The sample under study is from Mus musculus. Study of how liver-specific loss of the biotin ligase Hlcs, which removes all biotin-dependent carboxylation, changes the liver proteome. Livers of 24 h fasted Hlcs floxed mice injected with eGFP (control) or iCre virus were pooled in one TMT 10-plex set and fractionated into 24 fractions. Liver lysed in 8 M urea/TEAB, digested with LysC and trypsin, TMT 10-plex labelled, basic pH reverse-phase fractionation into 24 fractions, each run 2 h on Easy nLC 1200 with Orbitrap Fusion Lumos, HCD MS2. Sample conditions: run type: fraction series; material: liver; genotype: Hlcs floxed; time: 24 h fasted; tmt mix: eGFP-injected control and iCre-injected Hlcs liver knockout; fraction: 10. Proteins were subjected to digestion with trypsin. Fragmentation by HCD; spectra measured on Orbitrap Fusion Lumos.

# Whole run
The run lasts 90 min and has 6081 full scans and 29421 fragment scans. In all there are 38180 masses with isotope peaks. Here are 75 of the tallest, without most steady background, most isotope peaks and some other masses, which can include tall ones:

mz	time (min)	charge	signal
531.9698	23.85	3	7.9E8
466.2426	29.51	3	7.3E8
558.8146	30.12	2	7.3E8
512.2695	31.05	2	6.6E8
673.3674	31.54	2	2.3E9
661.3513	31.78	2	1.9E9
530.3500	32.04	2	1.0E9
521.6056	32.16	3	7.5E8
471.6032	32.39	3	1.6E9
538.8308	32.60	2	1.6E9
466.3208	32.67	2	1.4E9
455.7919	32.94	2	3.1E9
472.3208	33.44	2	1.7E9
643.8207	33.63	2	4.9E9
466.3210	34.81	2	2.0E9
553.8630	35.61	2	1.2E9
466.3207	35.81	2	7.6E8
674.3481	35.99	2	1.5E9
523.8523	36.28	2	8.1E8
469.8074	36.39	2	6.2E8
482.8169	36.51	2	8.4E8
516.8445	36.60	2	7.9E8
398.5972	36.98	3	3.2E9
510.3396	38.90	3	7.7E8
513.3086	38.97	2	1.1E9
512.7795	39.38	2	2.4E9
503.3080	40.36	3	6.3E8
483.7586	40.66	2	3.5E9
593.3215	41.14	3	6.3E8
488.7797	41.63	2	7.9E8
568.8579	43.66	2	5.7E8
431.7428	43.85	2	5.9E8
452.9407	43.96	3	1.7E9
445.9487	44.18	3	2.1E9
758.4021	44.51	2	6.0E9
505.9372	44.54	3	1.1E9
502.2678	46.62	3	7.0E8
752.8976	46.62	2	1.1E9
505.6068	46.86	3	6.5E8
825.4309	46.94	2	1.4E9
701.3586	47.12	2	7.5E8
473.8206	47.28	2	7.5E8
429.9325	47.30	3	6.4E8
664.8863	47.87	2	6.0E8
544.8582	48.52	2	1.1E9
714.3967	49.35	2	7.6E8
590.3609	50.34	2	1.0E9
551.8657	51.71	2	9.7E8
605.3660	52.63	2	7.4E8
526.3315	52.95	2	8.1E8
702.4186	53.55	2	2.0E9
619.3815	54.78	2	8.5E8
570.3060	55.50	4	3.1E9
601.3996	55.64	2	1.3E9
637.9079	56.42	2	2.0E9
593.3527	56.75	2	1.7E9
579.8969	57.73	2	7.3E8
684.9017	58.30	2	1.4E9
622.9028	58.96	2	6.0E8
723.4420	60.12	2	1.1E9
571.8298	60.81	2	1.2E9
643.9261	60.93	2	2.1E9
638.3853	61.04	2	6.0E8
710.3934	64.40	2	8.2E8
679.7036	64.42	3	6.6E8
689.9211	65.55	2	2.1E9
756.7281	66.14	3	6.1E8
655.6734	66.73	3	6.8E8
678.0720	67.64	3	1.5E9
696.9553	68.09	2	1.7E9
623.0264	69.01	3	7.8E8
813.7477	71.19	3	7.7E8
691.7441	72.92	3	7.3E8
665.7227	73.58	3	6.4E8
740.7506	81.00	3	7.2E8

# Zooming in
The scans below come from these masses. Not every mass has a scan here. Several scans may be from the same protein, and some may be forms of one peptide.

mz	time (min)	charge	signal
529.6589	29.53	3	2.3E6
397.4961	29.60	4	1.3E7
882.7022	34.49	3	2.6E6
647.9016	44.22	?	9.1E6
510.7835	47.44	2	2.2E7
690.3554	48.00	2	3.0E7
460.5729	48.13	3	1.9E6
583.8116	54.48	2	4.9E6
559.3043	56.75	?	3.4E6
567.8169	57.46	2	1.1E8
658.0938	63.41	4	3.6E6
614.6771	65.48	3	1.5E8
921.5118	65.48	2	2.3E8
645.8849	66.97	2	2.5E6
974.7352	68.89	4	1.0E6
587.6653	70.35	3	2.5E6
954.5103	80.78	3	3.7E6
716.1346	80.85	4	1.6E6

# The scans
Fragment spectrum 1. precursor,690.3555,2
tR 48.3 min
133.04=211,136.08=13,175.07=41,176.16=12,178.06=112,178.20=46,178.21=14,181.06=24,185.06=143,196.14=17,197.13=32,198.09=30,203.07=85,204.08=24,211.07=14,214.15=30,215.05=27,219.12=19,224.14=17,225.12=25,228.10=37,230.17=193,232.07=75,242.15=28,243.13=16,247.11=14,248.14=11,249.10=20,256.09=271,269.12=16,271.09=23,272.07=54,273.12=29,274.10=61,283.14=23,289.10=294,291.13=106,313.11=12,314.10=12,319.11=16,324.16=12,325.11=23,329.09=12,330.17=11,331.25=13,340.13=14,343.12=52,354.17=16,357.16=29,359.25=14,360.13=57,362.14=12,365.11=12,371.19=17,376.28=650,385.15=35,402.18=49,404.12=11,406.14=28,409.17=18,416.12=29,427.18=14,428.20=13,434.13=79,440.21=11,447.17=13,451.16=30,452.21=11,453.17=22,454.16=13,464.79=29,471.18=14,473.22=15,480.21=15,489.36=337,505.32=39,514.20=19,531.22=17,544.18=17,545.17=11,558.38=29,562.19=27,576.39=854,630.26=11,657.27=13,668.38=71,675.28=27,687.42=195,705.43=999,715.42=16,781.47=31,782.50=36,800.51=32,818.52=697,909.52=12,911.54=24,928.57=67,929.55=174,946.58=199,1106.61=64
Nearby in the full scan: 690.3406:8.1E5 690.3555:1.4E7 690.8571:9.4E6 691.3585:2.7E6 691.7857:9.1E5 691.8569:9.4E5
Ranked matches:
* DSAC[+57.0215]QLESLK[+229.1629]	high, 99%
Source protein: Ribonuclease inhibitor (Rnh1, Q91VI7)
Marked peaks: {"C(cam) immonium": 133.04, "a2": 175.07, "b2-H2O": 185.06, "b2": 203.07, "int(AC[+57.0215]-CO)": 204.08, "int(QL-CO)": 214.15, "int(LE-H2O)": 225.12, "cleaved tag": 230.17, "int(AC[+57.0215])": 232.07, "int(QL)": 242.15, "int(LE)": 243.13, "b3-H2O": 256.09, "b3": 274.10, "int(C[+57.0215]Q)": 289.10, "int(SAC[+57.0215])": 319.11, "int(LES)": 330.17, "y1-NH3": 359.25, "int(AC[+57.0215]Q)": 360.13, "int(QLE)": 371.19, "y1": 376.28, "int(C[+57.0215]QL)": 402.18, "a4": 406.14, "b4-H2O": 416.12, "b4": 434.13, "int(SAC[+57.0215]Q)": 447.17, "y6-H2O^2": 464.79, "int(AC[+57.0215]QL)": 473.22, "y2": 489.36, "int(C[+57.0215]QLE)": 531.22, "b5-H2O": 544.18, "b5-NH3": 545.17, "y3-H2O": 558.38, "b5": 562.19, "y3": 576.39, "b6-H2O": 657.27, "b6": 675.28, "y4-H2O": 687.42, "y4": 705.43, "y5-H2O": 800.51, "y5": 818.52, "y6-H2O": 928.57, "y6-NH3": 929.55, "y6": 946.58, "y7": 1106.61}

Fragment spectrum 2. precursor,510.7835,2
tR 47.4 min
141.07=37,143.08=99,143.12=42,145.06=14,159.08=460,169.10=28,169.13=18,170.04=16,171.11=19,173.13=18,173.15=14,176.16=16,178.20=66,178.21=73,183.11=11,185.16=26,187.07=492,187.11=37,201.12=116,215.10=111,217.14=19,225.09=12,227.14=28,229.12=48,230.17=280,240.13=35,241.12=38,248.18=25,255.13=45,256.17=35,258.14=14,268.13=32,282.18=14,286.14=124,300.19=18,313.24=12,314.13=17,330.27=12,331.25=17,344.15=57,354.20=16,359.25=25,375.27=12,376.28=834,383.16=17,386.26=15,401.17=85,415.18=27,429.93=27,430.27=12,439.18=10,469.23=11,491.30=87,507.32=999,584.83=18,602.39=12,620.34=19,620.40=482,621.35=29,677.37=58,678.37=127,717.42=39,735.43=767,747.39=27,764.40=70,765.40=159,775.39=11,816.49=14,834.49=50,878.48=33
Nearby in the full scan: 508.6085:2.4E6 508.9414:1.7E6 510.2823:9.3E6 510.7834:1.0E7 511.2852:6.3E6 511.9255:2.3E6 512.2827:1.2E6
Ranked matches:
* DAVDLMK[+229.1629]	high, 98%
Source protein: Serine hydrolase BPHL (Bphl, Q8R164)
Marked peaks: {"int(AV-CO)": 143.12, "a2": 159.08, "int(AV)": 171.11, "b2": 187.07, "int(VD-CO)": 187.11, "int(DL-CO)": 201.12, "int(VD)": 215.10, "int(DL)": 229.12, "cleaved tag": 230.17, "a3": 258.14, "b3-H2O": 268.13, "b3": 286.14, "y1-NH3": 359.25, "y1": 376.28, "b4-H2O": 383.16, "b4": 401.17, "y2": 507.32, "y3-H2O": 602.39, "y3": 620.40, "y4-H2O": 717.42, "y4": 735.43, "y5-H2O": 816.49, "y5": 834.49}

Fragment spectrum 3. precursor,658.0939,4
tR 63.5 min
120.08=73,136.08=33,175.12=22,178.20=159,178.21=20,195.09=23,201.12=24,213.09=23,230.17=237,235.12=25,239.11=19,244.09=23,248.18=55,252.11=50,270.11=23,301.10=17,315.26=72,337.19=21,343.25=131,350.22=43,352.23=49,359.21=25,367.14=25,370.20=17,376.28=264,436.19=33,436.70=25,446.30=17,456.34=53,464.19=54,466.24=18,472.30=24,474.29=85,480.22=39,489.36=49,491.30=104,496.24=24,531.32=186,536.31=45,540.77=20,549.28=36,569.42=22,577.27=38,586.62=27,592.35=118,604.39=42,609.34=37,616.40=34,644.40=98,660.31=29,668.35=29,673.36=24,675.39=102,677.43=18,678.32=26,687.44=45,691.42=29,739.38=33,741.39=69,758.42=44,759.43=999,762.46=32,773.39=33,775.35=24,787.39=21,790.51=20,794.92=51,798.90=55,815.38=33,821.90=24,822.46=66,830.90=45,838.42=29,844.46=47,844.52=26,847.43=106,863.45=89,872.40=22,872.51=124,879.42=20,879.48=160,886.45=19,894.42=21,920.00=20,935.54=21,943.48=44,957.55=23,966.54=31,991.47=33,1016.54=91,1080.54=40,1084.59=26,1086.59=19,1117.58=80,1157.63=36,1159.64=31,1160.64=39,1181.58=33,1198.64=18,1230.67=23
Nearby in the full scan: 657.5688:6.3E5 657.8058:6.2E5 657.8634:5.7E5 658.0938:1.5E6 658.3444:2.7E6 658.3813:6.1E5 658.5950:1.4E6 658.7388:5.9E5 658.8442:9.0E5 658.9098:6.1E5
Ranked matches:
* [+229.1629]-IMGLDLPDGGHLTHGFM[+15.9949]TDK[+229.1629]	high, 99%
Source protein: Serine hydroxymethyltransferase, cytosolic (Shmt1, P50431)
Marked peaks: {"F immonium": 120.08, "int(GH)": 195.09, "int(PD)": 213.09, "cleaved tag": 230.17, "int(TH)": 239.11, "int(GGH)": 252.11, "int(PDG)": 270.11, "a1": 315.26, "b1": 343.25, "int(DGGH)": 367.14, "y4^2": 370.20, "y1": 376.28, "a2": 446.30, "int(PDGGH)": 464.19, "b2": 474.29, "y2": 491.30, "b3": 531.32, "y7^2": 540.77, "int(PDGGHL)": 577.27, "y14^3": 586.62, "y3": 592.35, "a4": 616.40, "b4": 644.40, "b11^2": 668.35, "y4-CH4SO": 675.39, "y4": 739.38, "y12-CH4SO^2": 741.39, "b5": 759.43, "y12^2": 773.39, "y13-CH4SO^2": 798.90, "y13-H2O^2": 821.90, "y5-CH4SO": 822.46, "y13^2": 830.90, "a6": 844.52, "y14-CH4SO^2": 847.43, "b15-H2O^2": 863.45, "b6": 872.51, "y14^2": 879.42, "y6-CH4SO": 879.48, "y5": 886.45, "y6": 943.48, "y7-CH4SO": 1016.54, "y7": 1080.54, "b8": 1084.59, "y8-CH4SO": 1117.58, "y8": 1181.58, "b10": 1198.64, "y9-CH4SO": 1230.67}

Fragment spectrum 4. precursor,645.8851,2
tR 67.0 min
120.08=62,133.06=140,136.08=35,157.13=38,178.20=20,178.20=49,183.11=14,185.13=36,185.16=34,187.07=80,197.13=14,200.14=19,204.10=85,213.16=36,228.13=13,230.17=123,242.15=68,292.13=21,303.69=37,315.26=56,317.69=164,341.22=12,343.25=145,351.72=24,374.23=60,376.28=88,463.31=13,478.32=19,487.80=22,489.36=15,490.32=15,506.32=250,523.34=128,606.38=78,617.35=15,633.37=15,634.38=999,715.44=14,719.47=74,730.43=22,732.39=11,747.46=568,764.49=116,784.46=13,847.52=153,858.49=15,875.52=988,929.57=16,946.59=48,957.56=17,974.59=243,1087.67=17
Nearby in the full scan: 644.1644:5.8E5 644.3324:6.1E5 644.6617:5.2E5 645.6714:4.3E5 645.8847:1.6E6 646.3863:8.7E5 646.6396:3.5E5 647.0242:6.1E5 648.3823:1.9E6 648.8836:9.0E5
Ranked matches:
* [+229.1629]-IYQLQVLAN	high, 99%
Source protein: Serine hydroxymethyltransferase, cytosolic (Shmt1, P50431)
Marked peaks: {"y1": 133.06, "Y immonium": 136.08, "int(LA-CO)": 157.13, "int(LA)": 185.13, "int(VL-CO)": 185.16, "y2-NH3": 187.07, "int(QV-CO)": 200.14, "y2": 204.10, "int(VL)": 213.16, "int(QV)": 228.13, "cleaved tag": 230.17, "int(QL)": 242.15, "int(YQ)": 292.13, "a1": 315.26, "int(LQV)": 341.22, "b1": 343.25, "a2": 478.32, "b2": 506.32, "a3": 606.38, "b3-NH3": 617.35, "b3": 634.38, "a4": 719.47, "b4-NH3": 730.43, "b4": 747.46, "a5": 847.52, "b5-NH3": 858.49, "b5": 875.52, "a6": 946.59, "b6-NH3": 957.56, "b6": 974.59, "b7": 1087.67}

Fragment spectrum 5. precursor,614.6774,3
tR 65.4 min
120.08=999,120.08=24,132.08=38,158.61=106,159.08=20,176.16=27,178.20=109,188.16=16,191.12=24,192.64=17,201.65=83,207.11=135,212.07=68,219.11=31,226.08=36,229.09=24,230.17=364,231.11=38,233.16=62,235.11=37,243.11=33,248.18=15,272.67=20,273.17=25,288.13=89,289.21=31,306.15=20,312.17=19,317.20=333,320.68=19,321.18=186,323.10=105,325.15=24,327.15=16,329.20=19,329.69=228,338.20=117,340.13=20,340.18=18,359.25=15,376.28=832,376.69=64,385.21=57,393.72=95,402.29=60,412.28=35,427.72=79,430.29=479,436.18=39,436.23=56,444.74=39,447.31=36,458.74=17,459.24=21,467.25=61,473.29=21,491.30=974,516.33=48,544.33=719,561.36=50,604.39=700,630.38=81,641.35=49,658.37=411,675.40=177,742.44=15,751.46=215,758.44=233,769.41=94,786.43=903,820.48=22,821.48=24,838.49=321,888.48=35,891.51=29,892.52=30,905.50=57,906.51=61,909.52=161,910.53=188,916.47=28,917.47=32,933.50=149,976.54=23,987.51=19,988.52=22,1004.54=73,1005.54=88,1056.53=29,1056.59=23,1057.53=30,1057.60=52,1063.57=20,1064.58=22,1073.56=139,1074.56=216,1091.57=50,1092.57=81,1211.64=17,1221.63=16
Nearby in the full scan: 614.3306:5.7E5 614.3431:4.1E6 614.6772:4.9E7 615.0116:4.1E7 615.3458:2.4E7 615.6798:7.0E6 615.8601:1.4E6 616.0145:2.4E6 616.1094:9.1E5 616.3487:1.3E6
Ranked matches:
* [+229.1629]-SLNNQFASFIDK[+229.1629]	high, 99%
Source protein: Keratin, type II cytoskeletal 1 (KRT1, P04264, Homo sapiens) (or a close relative), a common contaminant
Marked peaks: {"F immonium": 120.08, "int(AS)": 159.08, "int(FA-CO)": 191.12, "int(SF-CO)": 207.11, "int(FA)": 219.11, "int(NN)": 229.09, "cleaved tag": 230.17, "int(SF)": 235.11, "int(NQ)": 243.11, "int(FAS-H2O)": 288.13, "a1": 289.21, "int(FAS)": 306.15, "b1": 317.20, "y1-NH3": 359.25, "y1": 376.28, "a2": 402.29, "b2-H2O": 412.28, "b2": 430.29, "y2-H2O": 473.29, "y2": 491.30, "a3": 516.33, "b3": 544.33, "y3": 604.39, "a4": 630.38, "b4-NH3": 641.35, "b4": 658.37, "y4": 751.46, "a5": 758.44, "b5-NH3": 769.41, "b5": 786.43, "y5-H2O": 820.48, "y5": 838.49, "y6-H2O": 891.51, "y6-H2O+i": 892.52, "a6": 905.50, "a6+i": 906.51, "y6": 909.52, "b6-NH3": 916.47, "b6-NH3+i": 917.47, "b6": 933.50, "a7": 976.54, "b7-NH3": 987.51, "b7-NH3+i": 988.52, "b7": 1004.54, "b7+i": 1005.54, "y7": 1056.59, "a8": 1063.57, "a8+i": 1064.58, "b8-H2O": 1073.56, "b8": 1091.57}

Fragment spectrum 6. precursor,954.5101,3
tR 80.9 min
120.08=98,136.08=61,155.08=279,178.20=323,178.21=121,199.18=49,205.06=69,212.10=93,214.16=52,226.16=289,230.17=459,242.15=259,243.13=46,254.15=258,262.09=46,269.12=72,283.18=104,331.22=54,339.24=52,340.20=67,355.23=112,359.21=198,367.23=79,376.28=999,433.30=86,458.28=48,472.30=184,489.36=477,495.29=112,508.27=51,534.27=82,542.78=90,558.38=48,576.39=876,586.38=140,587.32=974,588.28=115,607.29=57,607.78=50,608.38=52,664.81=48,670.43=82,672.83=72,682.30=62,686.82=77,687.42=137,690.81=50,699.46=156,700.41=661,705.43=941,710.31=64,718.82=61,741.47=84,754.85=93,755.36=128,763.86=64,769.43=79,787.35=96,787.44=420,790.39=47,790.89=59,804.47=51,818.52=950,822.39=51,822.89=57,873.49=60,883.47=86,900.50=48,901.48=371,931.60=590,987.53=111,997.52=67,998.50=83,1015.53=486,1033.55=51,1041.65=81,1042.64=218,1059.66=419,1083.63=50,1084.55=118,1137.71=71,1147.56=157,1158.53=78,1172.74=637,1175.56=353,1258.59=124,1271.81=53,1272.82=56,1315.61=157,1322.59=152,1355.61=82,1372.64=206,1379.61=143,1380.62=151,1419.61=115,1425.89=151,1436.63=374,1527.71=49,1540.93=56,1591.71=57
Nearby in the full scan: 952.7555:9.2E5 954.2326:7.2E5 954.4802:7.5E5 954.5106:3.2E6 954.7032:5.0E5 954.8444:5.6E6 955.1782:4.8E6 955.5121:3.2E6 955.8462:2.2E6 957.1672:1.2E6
Ranked matches:
* [+229.1629]-ELDLSNNC[+57.0215]M[+15.9949]GGPGVLQLLESLK[+229.1629]	high, 99%
Source protein: Ribonuclease inhibitor (Rnh1, Q91VI7)
Marked peaks: {"int(GP)": 155.08, "int(M[+15.9949]G)": 205.06, "int(GGP)": 212.10, "int(LQ-CO)": 214.16, "cleaved tag": 230.17, "int(LQ)": 242.15, "int(LE)": 243.13, "int(PGV)": 254.15, "int(M[+15.9949]GG)": 262.09, "int(GGPG)": 269.12, "a1": 331.22, "int(LQL)": 355.23, "b1": 359.21, "int(PGVL)": 367.23, "y1": 376.28, "b2": 472.30, "y2": 489.36, "int(PGVLQ)": 495.29, "y3-H2O": 558.38, "y3": 576.39, "b3": 587.32, "int(PGVLQL)": 608.38, "y4-H2O": 687.42, "b4": 700.41, "y4": 705.43, "b5-H2O": 769.43, "b5": 787.44, "y5": 818.52, "a6": 873.49, "b6-H2O": 883.47, "b6": 901.48, "y6": 931.60, "a7": 987.53, "b7-H2O": 997.52, "b7-NH3": 998.50, "b7": 1015.53, "y7-H2O": 1041.65, "y7-NH3": 1042.64, "y7": 1059.66, "a8": 1147.56, "b8-NH3": 1158.53, "y8": 1172.74, "b8": 1175.56, "b9-CH4SO": 1258.59, "y9": 1271.81, "y9+i": 1272.82, "b10-CH4SO": 1315.61, "b9": 1322.59, "b11-CH4SO": 1372.64, "b10": 1379.61, "b10+i": 1380.62, "b11-NH3": 1419.61, "y11": 1425.89, "b11": 1436.63}

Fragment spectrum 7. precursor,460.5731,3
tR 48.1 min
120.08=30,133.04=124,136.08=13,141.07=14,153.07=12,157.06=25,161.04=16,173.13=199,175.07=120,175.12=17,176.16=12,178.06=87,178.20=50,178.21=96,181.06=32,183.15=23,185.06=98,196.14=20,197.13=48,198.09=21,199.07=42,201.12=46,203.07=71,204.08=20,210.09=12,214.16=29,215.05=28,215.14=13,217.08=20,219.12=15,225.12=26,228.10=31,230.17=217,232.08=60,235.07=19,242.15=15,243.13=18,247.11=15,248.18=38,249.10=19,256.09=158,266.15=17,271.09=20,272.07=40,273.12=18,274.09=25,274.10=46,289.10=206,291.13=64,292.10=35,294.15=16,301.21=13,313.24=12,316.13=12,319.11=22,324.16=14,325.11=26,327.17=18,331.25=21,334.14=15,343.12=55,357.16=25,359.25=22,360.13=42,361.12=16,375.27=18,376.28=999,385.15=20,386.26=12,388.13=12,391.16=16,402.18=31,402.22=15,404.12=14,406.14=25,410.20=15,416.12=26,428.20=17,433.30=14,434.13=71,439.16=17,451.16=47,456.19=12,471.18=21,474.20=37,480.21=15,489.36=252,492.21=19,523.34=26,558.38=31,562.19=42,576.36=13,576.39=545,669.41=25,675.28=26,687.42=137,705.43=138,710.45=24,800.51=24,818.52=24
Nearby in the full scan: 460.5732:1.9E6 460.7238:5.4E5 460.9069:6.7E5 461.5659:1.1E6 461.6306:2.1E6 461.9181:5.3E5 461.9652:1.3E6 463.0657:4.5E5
Same neutral mass as scan 1, at another charge and at about the same time. Recurring here: scan 1's b4, b5, b6, y1, y2, y3, y4 and y5.
Ranked matches:
* DSAC[+57.0215]QLESLK[+229.1629]	high, 99%
Source protein: Ribonuclease inhibitor (Rnh1, Q91VI7)
Marked peaks: {"C(cam) immonium": 133.04, "int(SL-CO)": 173.13, "a2": 175.07, "b2-H2O": 185.06, "int(ES-H2O)": 199.07, "int(SL)": 201.12, "b2": 203.07, "int(AC[+57.0215]-CO)": 204.08, "int(QL-CO)": 214.16, "int(LE-CO)": 215.14, "int(ES)": 217.08, "int(LE-H2O)": 225.12, "cleaved tag": 230.17, "int(AC[+57.0215])": 232.08, "int(QL)": 242.15, "int(LE)": 243.13, "b3-H2O": 256.09, "b3": 274.10, "int(C[+57.0215]Q)": 289.10, "int(SAC[+57.0215])": 319.11, "y1-NH3": 359.25, "int(AC[+57.0215]Q)": 360.13, "y1": 376.28, "int(C[+57.0215]QL)": 402.18, "a4": 406.14, "b4-H2O": 416.12, "b4": 434.13, "y2": 489.36, "y3-H2O": 558.38, "b5": 562.19, "y3": 576.39, "b6": 675.28, "y4-H2O": 687.42, "y4": 705.43, "y5-H2O": 800.51, "y5": 818.52}

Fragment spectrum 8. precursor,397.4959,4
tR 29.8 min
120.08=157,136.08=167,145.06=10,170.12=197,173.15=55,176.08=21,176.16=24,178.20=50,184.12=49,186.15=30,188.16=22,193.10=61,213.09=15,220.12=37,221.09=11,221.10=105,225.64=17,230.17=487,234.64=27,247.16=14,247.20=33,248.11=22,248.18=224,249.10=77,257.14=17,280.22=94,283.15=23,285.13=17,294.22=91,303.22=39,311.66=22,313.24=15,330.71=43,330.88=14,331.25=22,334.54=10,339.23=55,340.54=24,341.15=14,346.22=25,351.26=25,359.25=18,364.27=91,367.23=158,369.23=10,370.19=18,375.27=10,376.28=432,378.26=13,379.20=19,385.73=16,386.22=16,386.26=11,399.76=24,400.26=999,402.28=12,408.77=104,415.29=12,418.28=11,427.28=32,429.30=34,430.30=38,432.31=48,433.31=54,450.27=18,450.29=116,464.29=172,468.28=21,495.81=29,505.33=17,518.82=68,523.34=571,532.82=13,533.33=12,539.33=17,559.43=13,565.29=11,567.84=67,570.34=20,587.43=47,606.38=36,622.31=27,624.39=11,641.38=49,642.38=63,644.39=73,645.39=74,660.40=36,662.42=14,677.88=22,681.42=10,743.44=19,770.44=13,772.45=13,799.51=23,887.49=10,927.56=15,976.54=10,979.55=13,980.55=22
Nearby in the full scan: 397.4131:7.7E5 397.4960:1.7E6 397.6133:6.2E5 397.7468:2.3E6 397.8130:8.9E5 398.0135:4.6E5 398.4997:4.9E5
Ranked matches:
* [+229.1629]-K[+229.1629]PDQHFK[+229.1629]	fairly high, 95%
Source protein: Ectonucleotide pyrophosphatase/phosphodiesterase family member 3 (Enpp3, Q6DYE8) (or a close relative)
Marked peaks: {"F immonium": 120.08, "int(PD)": 213.09, "cleaved tag": 230.17, "int(HF-CO)": 257.14, "int(HF)": 285.13, "b1^2": 294.22, "y3^2": 330.71, "int(PDQ)": 341.15, "y1-NH3": 359.25, "y1": 376.28, "y4-NH3^2": 386.22, "b3^2": 400.26, "b4^2": 464.29, "y2-H2O": 505.33, "y2": 523.34, "b5^2": 532.82, "a1": 559.43, "b1": 587.43, "y3": 660.40, "b3": 799.51, "b4": 927.56}

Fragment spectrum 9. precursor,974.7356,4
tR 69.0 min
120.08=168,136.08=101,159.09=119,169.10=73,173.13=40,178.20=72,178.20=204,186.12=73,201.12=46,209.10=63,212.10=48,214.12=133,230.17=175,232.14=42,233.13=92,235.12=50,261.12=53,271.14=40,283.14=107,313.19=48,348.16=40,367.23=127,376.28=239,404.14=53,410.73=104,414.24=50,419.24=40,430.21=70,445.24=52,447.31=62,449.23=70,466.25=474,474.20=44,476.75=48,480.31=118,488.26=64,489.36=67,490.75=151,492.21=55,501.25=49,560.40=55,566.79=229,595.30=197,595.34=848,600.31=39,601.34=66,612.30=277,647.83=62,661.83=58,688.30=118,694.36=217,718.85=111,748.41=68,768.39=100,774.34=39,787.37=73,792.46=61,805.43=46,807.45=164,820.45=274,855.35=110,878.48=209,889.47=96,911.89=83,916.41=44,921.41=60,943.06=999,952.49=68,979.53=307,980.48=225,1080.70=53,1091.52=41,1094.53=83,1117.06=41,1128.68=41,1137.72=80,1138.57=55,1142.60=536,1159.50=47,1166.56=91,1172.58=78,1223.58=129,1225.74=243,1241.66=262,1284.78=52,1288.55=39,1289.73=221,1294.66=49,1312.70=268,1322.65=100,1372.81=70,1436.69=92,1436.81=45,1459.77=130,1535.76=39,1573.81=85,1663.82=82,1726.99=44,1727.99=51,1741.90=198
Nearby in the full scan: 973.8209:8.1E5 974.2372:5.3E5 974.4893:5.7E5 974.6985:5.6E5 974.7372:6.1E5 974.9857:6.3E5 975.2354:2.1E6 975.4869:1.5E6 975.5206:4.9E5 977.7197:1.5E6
Ranked matches:
* [+229.1629]-HLDPQC[+57.0215]WGVNVQPYSGSPANFAVYTALVEPHGR	high, 99%
Source protein: Serine hydroxymethyltransferase, cytosolic (Shmt1, P50431)
Marked peaks: {"F immonium": 120.08, "Y immonium": 136.08, "W immonium": 159.09, "int(PA)": 169.10, "int(VN-CO)": 186.12, "int(VN)": 214.12, "cleaved tag": 230.17, "y2": 232.14, "int(PY-CO)": 233.13, "int(PH)": 235.12, "int(PY)": 261.12, "int(GVN)": 271.14, "int(PAN)": 283.14, "int(VNV)": 313.19, "int(PYS)": 348.16, "b1": 367.23, "int(C[+57.0215]WG)": 404.14, "b5^2": 410.73, "int(PANF)": 430.21, "y4-NH3": 449.23, "y4": 466.25, "b2": 480.31, "b6^2": 490.75, "int(PYSGS)": 492.21, "int(PANFA)": 501.25, "y5": 595.30, "b3": 595.34, "int(PANFAV)": 600.31, "b8^2": 612.30, "b9^2": 661.83, "y6": 694.36, "b10^2": 718.85, "b11^2": 768.39, "a5": 792.46, "y7": 807.45, "b5": 820.45, "y8": 878.48, "a6": 952.49, "y9": 979.53, "b6": 980.48, "y21^2": 1117.06, "a7": 1138.57, "y10": 1142.60, "b7": 1166.56, "y22-NH3^2": 1172.58, "b8": 1223.58, "y11": 1241.66, "a9": 1294.66, "y12": 1312.70, "b9": 1322.65, "b10": 1436.69, "y13": 1459.77, "b11": 1535.76, "y14": 1573.81, "b12": 1663.82, "y16": 1741.90}

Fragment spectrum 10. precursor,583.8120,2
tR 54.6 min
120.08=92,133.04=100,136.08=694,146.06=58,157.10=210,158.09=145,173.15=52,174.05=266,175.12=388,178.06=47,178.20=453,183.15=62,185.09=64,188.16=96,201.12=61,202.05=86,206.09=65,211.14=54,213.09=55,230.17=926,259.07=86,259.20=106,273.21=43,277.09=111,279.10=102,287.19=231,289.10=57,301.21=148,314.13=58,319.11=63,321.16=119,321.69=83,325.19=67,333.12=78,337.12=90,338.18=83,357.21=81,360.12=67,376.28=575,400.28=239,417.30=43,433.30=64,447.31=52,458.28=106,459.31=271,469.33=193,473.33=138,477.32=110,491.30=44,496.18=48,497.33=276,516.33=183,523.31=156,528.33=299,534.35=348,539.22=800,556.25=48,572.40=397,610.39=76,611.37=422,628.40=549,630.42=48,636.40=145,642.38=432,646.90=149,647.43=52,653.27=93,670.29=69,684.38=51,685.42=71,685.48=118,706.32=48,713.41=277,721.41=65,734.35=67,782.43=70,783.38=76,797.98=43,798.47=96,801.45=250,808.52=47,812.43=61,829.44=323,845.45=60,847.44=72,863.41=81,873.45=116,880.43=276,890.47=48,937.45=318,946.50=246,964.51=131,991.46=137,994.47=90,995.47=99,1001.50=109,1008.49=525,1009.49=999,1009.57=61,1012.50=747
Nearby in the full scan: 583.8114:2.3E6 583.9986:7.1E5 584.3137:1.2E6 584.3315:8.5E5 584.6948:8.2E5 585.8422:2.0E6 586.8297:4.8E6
Ranked matches:
* [+229.1629]-GPLNW[+31.9898]YR	fairly high, 90%
Source protein: Bifunctional epoxide hydrolase 2 (Ephx2, P34914)
Marked peaks: {"Y immonium": 136.08, "y1-NH3": 158.09, "y1": 175.12, "cleaved tag": 230.17, "a1": 259.20, "b1": 287.19, "y2-NH3": 321.16, "int(PLN)": 325.19, "y2": 338.18, "a3": 469.33, "int(NW[+31.9898]Y)": 496.18, "b3": 497.33, "y3-NH3": 539.22, "y3": 556.25, "b4": 611.37, "y4-NH3": 653.27, "y4": 670.29, "int(PLNW[+31.9898]Y)": 706.32, "y5": 783.38, "a5": 801.45, "b5": 829.44, "y6-NH3": 863.41, "y6": 880.43}

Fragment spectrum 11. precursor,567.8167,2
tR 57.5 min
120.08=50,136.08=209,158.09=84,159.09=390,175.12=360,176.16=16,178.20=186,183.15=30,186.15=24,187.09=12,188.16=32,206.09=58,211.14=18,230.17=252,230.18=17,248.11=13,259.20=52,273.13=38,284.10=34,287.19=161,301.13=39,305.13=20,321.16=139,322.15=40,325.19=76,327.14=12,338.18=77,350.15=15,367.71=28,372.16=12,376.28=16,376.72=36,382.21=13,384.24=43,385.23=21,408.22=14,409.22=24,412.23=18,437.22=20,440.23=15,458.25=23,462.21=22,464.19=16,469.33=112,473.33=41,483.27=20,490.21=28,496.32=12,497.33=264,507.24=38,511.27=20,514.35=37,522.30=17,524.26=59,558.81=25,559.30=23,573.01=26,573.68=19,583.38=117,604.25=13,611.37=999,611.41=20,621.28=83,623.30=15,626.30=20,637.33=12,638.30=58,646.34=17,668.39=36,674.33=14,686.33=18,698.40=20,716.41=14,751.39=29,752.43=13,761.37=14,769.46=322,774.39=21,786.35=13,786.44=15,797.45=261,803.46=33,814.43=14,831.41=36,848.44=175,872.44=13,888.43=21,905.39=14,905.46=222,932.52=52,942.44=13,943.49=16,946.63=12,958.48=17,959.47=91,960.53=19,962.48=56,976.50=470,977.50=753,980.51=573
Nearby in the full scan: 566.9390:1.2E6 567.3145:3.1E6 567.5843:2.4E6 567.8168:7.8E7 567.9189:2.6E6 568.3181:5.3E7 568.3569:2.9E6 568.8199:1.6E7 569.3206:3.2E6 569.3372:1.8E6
Against scan 10, this peptide measures about 31.99 Da lighter. Shared peaks include that scan's b1, b3, b4, y1 and y2. Shifted by that mass: scan 10's b5 to 797.45, y3 to 524.26, y4 to 638.30, y5 to 751.39, y6 to 848.44.
Ranked matches:
* [+229.1629]-GPLNWYR	high, 99%
Source protein: Bifunctional epoxide hydrolase 2 (Ephx2, P34914)
Marked peaks: {"Y immonium": 136.08, "y1-NH3": 158.09, "W immonium": 159.09, "y1": 175.12, "int(PL-CO)": 183.15, "int(PL)": 211.14, "cleaved tag": 230.17, "a1": 259.20, "int(NW-CO)": 273.13, "b1": 287.19, "int(NW)": 301.13, "y2-NH3": 321.16, "int(WY-CO)": 322.15, "int(PLN)": 325.19, "y2": 338.18, "int(WY)": 350.15, "b2": 384.24, "int(NWY)": 464.19, "a3": 469.33, "b3": 497.33, "y3-NH3": 507.24, "int(PLNW)": 511.27, "y3": 524.26, "prec-H2O^2": 558.81, "prec-NH3^2": 559.30, "a4": 583.38, "b4": 611.37, "y4-NH3": 621.28, "y4": 638.30, "int(PLNWY)": 674.33, "y5": 751.39, "a5": 769.46, "b5": 797.45, "y6-NH3": 831.41, "y6": 848.44, "b6-NH3": 943.49}

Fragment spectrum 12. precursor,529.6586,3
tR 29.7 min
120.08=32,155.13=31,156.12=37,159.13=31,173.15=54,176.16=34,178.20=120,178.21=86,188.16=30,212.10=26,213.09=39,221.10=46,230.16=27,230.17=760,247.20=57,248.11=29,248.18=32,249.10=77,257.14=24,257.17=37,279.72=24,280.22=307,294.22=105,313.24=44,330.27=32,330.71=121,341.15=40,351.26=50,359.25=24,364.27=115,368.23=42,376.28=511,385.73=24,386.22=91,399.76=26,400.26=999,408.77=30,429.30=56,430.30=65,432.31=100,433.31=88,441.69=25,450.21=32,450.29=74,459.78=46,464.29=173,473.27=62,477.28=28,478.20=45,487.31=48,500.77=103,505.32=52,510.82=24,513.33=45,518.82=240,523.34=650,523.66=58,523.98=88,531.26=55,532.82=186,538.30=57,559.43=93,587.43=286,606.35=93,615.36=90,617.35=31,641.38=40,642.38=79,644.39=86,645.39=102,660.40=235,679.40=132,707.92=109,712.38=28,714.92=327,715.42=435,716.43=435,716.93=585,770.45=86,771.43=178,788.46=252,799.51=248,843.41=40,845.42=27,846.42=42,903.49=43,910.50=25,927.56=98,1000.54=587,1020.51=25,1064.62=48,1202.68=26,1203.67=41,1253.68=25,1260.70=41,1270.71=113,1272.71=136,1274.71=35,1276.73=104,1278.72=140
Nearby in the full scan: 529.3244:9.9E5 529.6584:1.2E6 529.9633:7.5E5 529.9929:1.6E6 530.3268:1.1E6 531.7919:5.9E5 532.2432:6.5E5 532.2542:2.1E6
The same neutral mass as scan 8, at another charge and at about the same time. The peaks in common include that scan's b3^2, b4, b4^2, b5^2, y1, y2, y3 and y3^2.
Ranked matches:
* [+229.1629]-K[+229.1629]PDQHFK[+229.1629]	high, 99%
Source protein: Ectonucleotide pyrophosphatase/phosphodiesterase family member 3 (Enpp3, Q6DYE8) (or a close relative)
Marked peaks: {"F immonium": 120.08, "int(PD)": 213.09, "cleaved tag": 230.17, "b1^2": 294.22, "y3^2": 330.71, "int(PDQ)": 341.15, "y1-NH3": 359.25, "y1": 376.28, "y4-NH3^2": 386.22, "b3^2": 400.26, "b4^2": 464.29, "int(PDQH)": 478.20, "y6^2": 500.77, "y2": 523.34, "prec-H2O^3": 523.66, "prec-NH3^3": 523.98, "b5^2": 532.82, "a1": 559.43, "b1": 587.43, "b6^2": 606.35, "y3": 660.40, "y4-H2O": 770.45, "y4-NH3": 771.43, "y4": 788.46, "b3": 799.51, "y5": 903.49, "b4": 927.56, "y6": 1000.54, "b5": 1064.62}

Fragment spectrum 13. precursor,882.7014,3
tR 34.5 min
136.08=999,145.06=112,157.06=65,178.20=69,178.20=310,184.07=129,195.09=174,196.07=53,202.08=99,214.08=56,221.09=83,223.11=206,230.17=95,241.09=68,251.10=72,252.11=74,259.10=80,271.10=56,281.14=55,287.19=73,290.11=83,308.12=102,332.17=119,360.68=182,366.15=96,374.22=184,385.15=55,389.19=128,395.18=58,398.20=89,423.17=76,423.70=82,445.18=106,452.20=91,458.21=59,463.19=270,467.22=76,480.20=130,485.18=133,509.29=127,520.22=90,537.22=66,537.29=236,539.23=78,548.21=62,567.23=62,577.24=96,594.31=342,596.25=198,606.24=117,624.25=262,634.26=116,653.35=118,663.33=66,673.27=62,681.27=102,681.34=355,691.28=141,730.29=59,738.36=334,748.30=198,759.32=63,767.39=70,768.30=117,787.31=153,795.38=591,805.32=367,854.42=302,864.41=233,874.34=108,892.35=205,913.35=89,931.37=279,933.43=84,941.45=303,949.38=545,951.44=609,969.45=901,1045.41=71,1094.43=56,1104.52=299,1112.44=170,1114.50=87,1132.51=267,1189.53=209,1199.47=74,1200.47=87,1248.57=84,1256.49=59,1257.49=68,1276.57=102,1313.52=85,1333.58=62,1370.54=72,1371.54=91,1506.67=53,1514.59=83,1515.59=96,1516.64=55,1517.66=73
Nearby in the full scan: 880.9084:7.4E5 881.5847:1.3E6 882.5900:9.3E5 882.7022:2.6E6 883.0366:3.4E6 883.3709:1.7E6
Ranked matches:
* [+229.1629]-GSYGSGGSSYGSGGGSYGSGGGGGGHGSY	high, 99%
Source protein: Keratin, type II cytoskeletal 1 (KRT1, P04264, Homo sapiens) (or a close relative), a common contaminant
Marked peaks: {"Y immonium": 136.08, "int(GS)": 145.06, "int(GSG-H2O)": 184.07, "int(GH)": 195.09, "int(GSG)": 202.08, "int(YG)": 221.09, "cleaved tag": 230.17, "y2-H2O": 251.10, "int(GGH)": 252.11, "int(GSGG)": 259.10, "b1": 287.19, "y3-H2O": 308.12, "b2": 374.22, "y4-H2O": 445.18, "y4": 463.19, "a3": 509.29, "y5": 520.22, "b3": 537.29, "y6": 577.24, "b4": 594.31, "y7": 634.26, "a5": 653.35, "b5-H2O": 663.33, "y8-H2O": 673.27, "b5": 681.34, "y8": 691.28, "y9-H2O": 730.29, "b6": 738.36, "y9": 748.30, "a7": 767.39, "y10-H2O": 787.31, "b7": 795.38, "y10": 805.32, "b8-H2O": 864.41, "y11-H2O": 874.34, "y11": 892.35, "y12-H2O": 931.37, "a9": 941.45, "y12": 949.38, "b9-H2O": 951.44, "b9": 969.45, "y13-H2O": 1094.43, "a10": 1104.52, "y13": 1112.44, "b10-H2O": 1114.50, "b10": 1132.51, "b11": 1189.53, "y14": 1199.47, "y14+i": 1200.47, "a12": 1248.57, "y15": 1256.49, "y15+i": 1257.49, "b12": 1276.57, "y16": 1313.52, "b13": 1333.58, "y17": 1370.54, "y17+i": 1371.54, "y19": 1514.59, "y19+i": 1515.59, "b16-H2O": 1516.64}

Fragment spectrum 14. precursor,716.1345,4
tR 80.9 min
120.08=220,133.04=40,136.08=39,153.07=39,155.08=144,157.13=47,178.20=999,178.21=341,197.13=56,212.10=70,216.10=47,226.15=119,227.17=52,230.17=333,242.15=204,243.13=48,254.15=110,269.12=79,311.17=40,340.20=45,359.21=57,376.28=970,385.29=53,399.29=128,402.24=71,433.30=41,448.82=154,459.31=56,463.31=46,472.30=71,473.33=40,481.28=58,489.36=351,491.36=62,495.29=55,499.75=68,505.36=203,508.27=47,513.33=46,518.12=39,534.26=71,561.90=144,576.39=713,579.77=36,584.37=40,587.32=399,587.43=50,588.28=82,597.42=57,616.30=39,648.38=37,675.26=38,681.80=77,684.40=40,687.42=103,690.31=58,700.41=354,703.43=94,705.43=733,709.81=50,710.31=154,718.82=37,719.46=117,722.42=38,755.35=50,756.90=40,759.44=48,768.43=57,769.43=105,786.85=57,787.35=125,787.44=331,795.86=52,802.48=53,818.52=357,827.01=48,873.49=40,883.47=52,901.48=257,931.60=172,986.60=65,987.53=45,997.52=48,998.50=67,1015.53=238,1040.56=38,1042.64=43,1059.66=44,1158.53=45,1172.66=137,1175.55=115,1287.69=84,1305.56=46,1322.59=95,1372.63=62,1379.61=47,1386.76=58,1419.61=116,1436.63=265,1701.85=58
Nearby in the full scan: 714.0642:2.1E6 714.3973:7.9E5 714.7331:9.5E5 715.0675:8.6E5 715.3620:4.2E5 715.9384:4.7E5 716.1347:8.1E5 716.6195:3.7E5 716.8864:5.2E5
Same neutral mass as scan 6, in a different charge state and at about the same time. The peaks in common include that scan's b11, y1, y2, y3, y4, y5, y6 and y7.
Ranked matches:
* [+229.1629]-ELDLSNNC[+57.0215]M[+15.9949]GGPGVLQLLESLK[+229.1629]	high, 99%
Source protein: Ribonuclease inhibitor (Rnh1, Q91VI7)
Marked peaks: {"C(cam) immonium": 133.04, "int(GP)": 155.08, "int(GGP)": 212.10, "int(LL)": 227.17, "cleaved tag": 230.17, "int(LQ)": 242.15, "int(LE)": 243.13, "int(PGV)": 254.15, "int(GGPG)": 269.12, "int(GPGV)": 311.17, "b1": 359.21, "y1": 376.28, "b2": 472.30, "y2": 489.36, "int(PGVLQ)": 495.29, "y3": 576.39, "b3": 587.32, "y4-H2O": 687.42, "b4": 700.41, "y4": 705.43, "b5-H2O": 769.43, "b5": 787.44, "y5": 818.52, "a6": 873.49, "b6-H2O": 883.47, "b6": 901.48, "y6": 931.60, "a7": 987.53, "b7-H2O": 997.52, "b7-NH3": 998.50, "b7": 1015.53, "y7-NH3": 1042.64, "y7": 1059.66, "b8-NH3": 1158.53, "b8": 1175.55, "b9-NH3": 1305.56, "b9": 1322.59, "b11-CH4SO": 1372.63, "b10": 1379.61, "b11-NH3": 1419.61, "b11": 1436.63}

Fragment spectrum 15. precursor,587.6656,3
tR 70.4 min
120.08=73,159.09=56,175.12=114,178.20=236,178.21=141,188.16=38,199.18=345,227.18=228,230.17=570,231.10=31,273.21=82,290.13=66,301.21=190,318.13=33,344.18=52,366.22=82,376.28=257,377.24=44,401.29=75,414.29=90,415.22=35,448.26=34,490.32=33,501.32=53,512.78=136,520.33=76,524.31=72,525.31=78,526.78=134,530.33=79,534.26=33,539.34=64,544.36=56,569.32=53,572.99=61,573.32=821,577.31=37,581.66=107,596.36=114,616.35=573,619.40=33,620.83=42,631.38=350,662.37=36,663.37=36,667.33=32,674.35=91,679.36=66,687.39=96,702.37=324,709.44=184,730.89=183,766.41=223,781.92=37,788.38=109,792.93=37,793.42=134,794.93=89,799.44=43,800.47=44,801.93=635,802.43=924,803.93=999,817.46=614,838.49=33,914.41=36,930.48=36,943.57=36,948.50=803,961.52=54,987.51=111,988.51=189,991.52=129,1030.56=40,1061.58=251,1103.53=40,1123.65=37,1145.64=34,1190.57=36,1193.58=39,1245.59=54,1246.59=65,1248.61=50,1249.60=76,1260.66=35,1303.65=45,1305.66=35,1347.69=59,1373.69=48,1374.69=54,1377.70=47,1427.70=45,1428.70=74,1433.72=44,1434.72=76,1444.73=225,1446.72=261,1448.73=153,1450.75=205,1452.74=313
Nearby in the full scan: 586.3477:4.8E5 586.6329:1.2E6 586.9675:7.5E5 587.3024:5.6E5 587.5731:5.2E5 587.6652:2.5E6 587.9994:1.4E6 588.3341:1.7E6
Ranked matches:
* [+229.1629]-ALSDALTELGYK[+229.1629] with a sodium ion in place of a proton (+21.982 Da) (unlocalised)	fairly high, 90%
Source protein: Serine hydroxymethyltransferase, cytosolic (Shmt1, P50431)
Marked peaks: {"cleaved tag": 230.17, "a1": 273.21, "b1": 301.21, "y1": 376.28, "b2": 414.29, "b3": 501.32, "y2": 539.34, "y8^2": 573.32, "prec-H2O^3": 581.66, "y3": 596.36, "b4": 616.35, "y10^2": 674.35, "b5": 687.39, "y4": 709.44, "y11^2": 730.89, "b6": 800.47, "y6": 961.52, "y8": 1145.64, "y9": 1260.66, "y10": 1347.69}

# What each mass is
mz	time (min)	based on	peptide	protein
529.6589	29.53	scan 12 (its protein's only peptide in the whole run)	[+229.1629]-K[+229.1629]PDQHFK[+229.1629]	Enpp3 (or a close relative) (rests on one peptide)
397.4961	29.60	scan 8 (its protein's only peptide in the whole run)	[+229.1629]-K[+229.1629]PDQHFK[+229.1629]	Enpp3 (or a close relative) (rests on one peptide)
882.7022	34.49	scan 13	[+229.1629]-GSYGSGGSSYGSGGGSYGSGGGGGGHGSY	KRT1 of Homo sapiens (or a close relative), a contaminant
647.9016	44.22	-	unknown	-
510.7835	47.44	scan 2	DAVDLMK[+229.1629]	Bphl
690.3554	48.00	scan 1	DSAC[+57.0215]QLESLK[+229.1629]	Rnh1
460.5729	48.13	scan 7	DSAC[+57.0215]QLESLK[+229.1629]	Rnh1
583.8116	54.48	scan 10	[+229.1629]-GPLNW[+31.9898]YR	Ephx2
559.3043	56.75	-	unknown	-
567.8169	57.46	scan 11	[+229.1629]-GPLNWYR	Ephx2
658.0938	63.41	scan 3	[+229.1629]-IMGLDLPDGGHLTHGFM[+15.9949]TDK[+229.1629]	Shmt1
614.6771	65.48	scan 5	[+229.1629]-SLNNQFASFIDK[+229.1629]	KRT1 of Homo sapiens (or a close relative), a contaminant
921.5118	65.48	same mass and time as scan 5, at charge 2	[+229.1629]-SLNNQFASFIDK[+229.1629]	KRT1 of Homo sapiens (or a close relative), a contaminant
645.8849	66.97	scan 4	[+229.1629]-IYQLQVLAN	Shmt1
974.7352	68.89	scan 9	[+229.1629]-HLDPQC[+57.0215]WGVNVQPYSGSPANFAVYTALVEPHGR	Shmt1
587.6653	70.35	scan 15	[+229.1629]-ALSDALTELGYK[+229.1629] with a sodium ion in place of a proton (+21.982 Da); the site is not settled	Shmt1
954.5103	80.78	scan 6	[+229.1629]-ELDLSNNC[+57.0215]M[+15.9949]GGPGVLQLLESLK[+229.1629]	Rnh1
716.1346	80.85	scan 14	[+229.1629]-ELDLSNNC[+57.0215]M[+15.9949]GGPGVLQLLESLK[+229.1629]	Rnh1

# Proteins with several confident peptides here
- Scans 1, 6, 7 and 14: 2 peptides of Ribonuclease inhibitor (Rnh1, Q91VI7). These scans cover residues 191-200 and 397-418 of its 456 residues.
- Scans 3, 4, 9 and 15: 4 peptides of Serine hydroxymethyltransferase, cytosolic (Shmt1, P50431). These scans cover residues 99-151, 320-328 and 331-342 of its 478 residues.
- Scans 5 and 13: 2 peptides of Keratin, type II cytoskeletal 1 (KRT1, P04264, Homo sapiens), a common contaminant. These scans cover residues 186-197 and 550-578 of its 644 residues.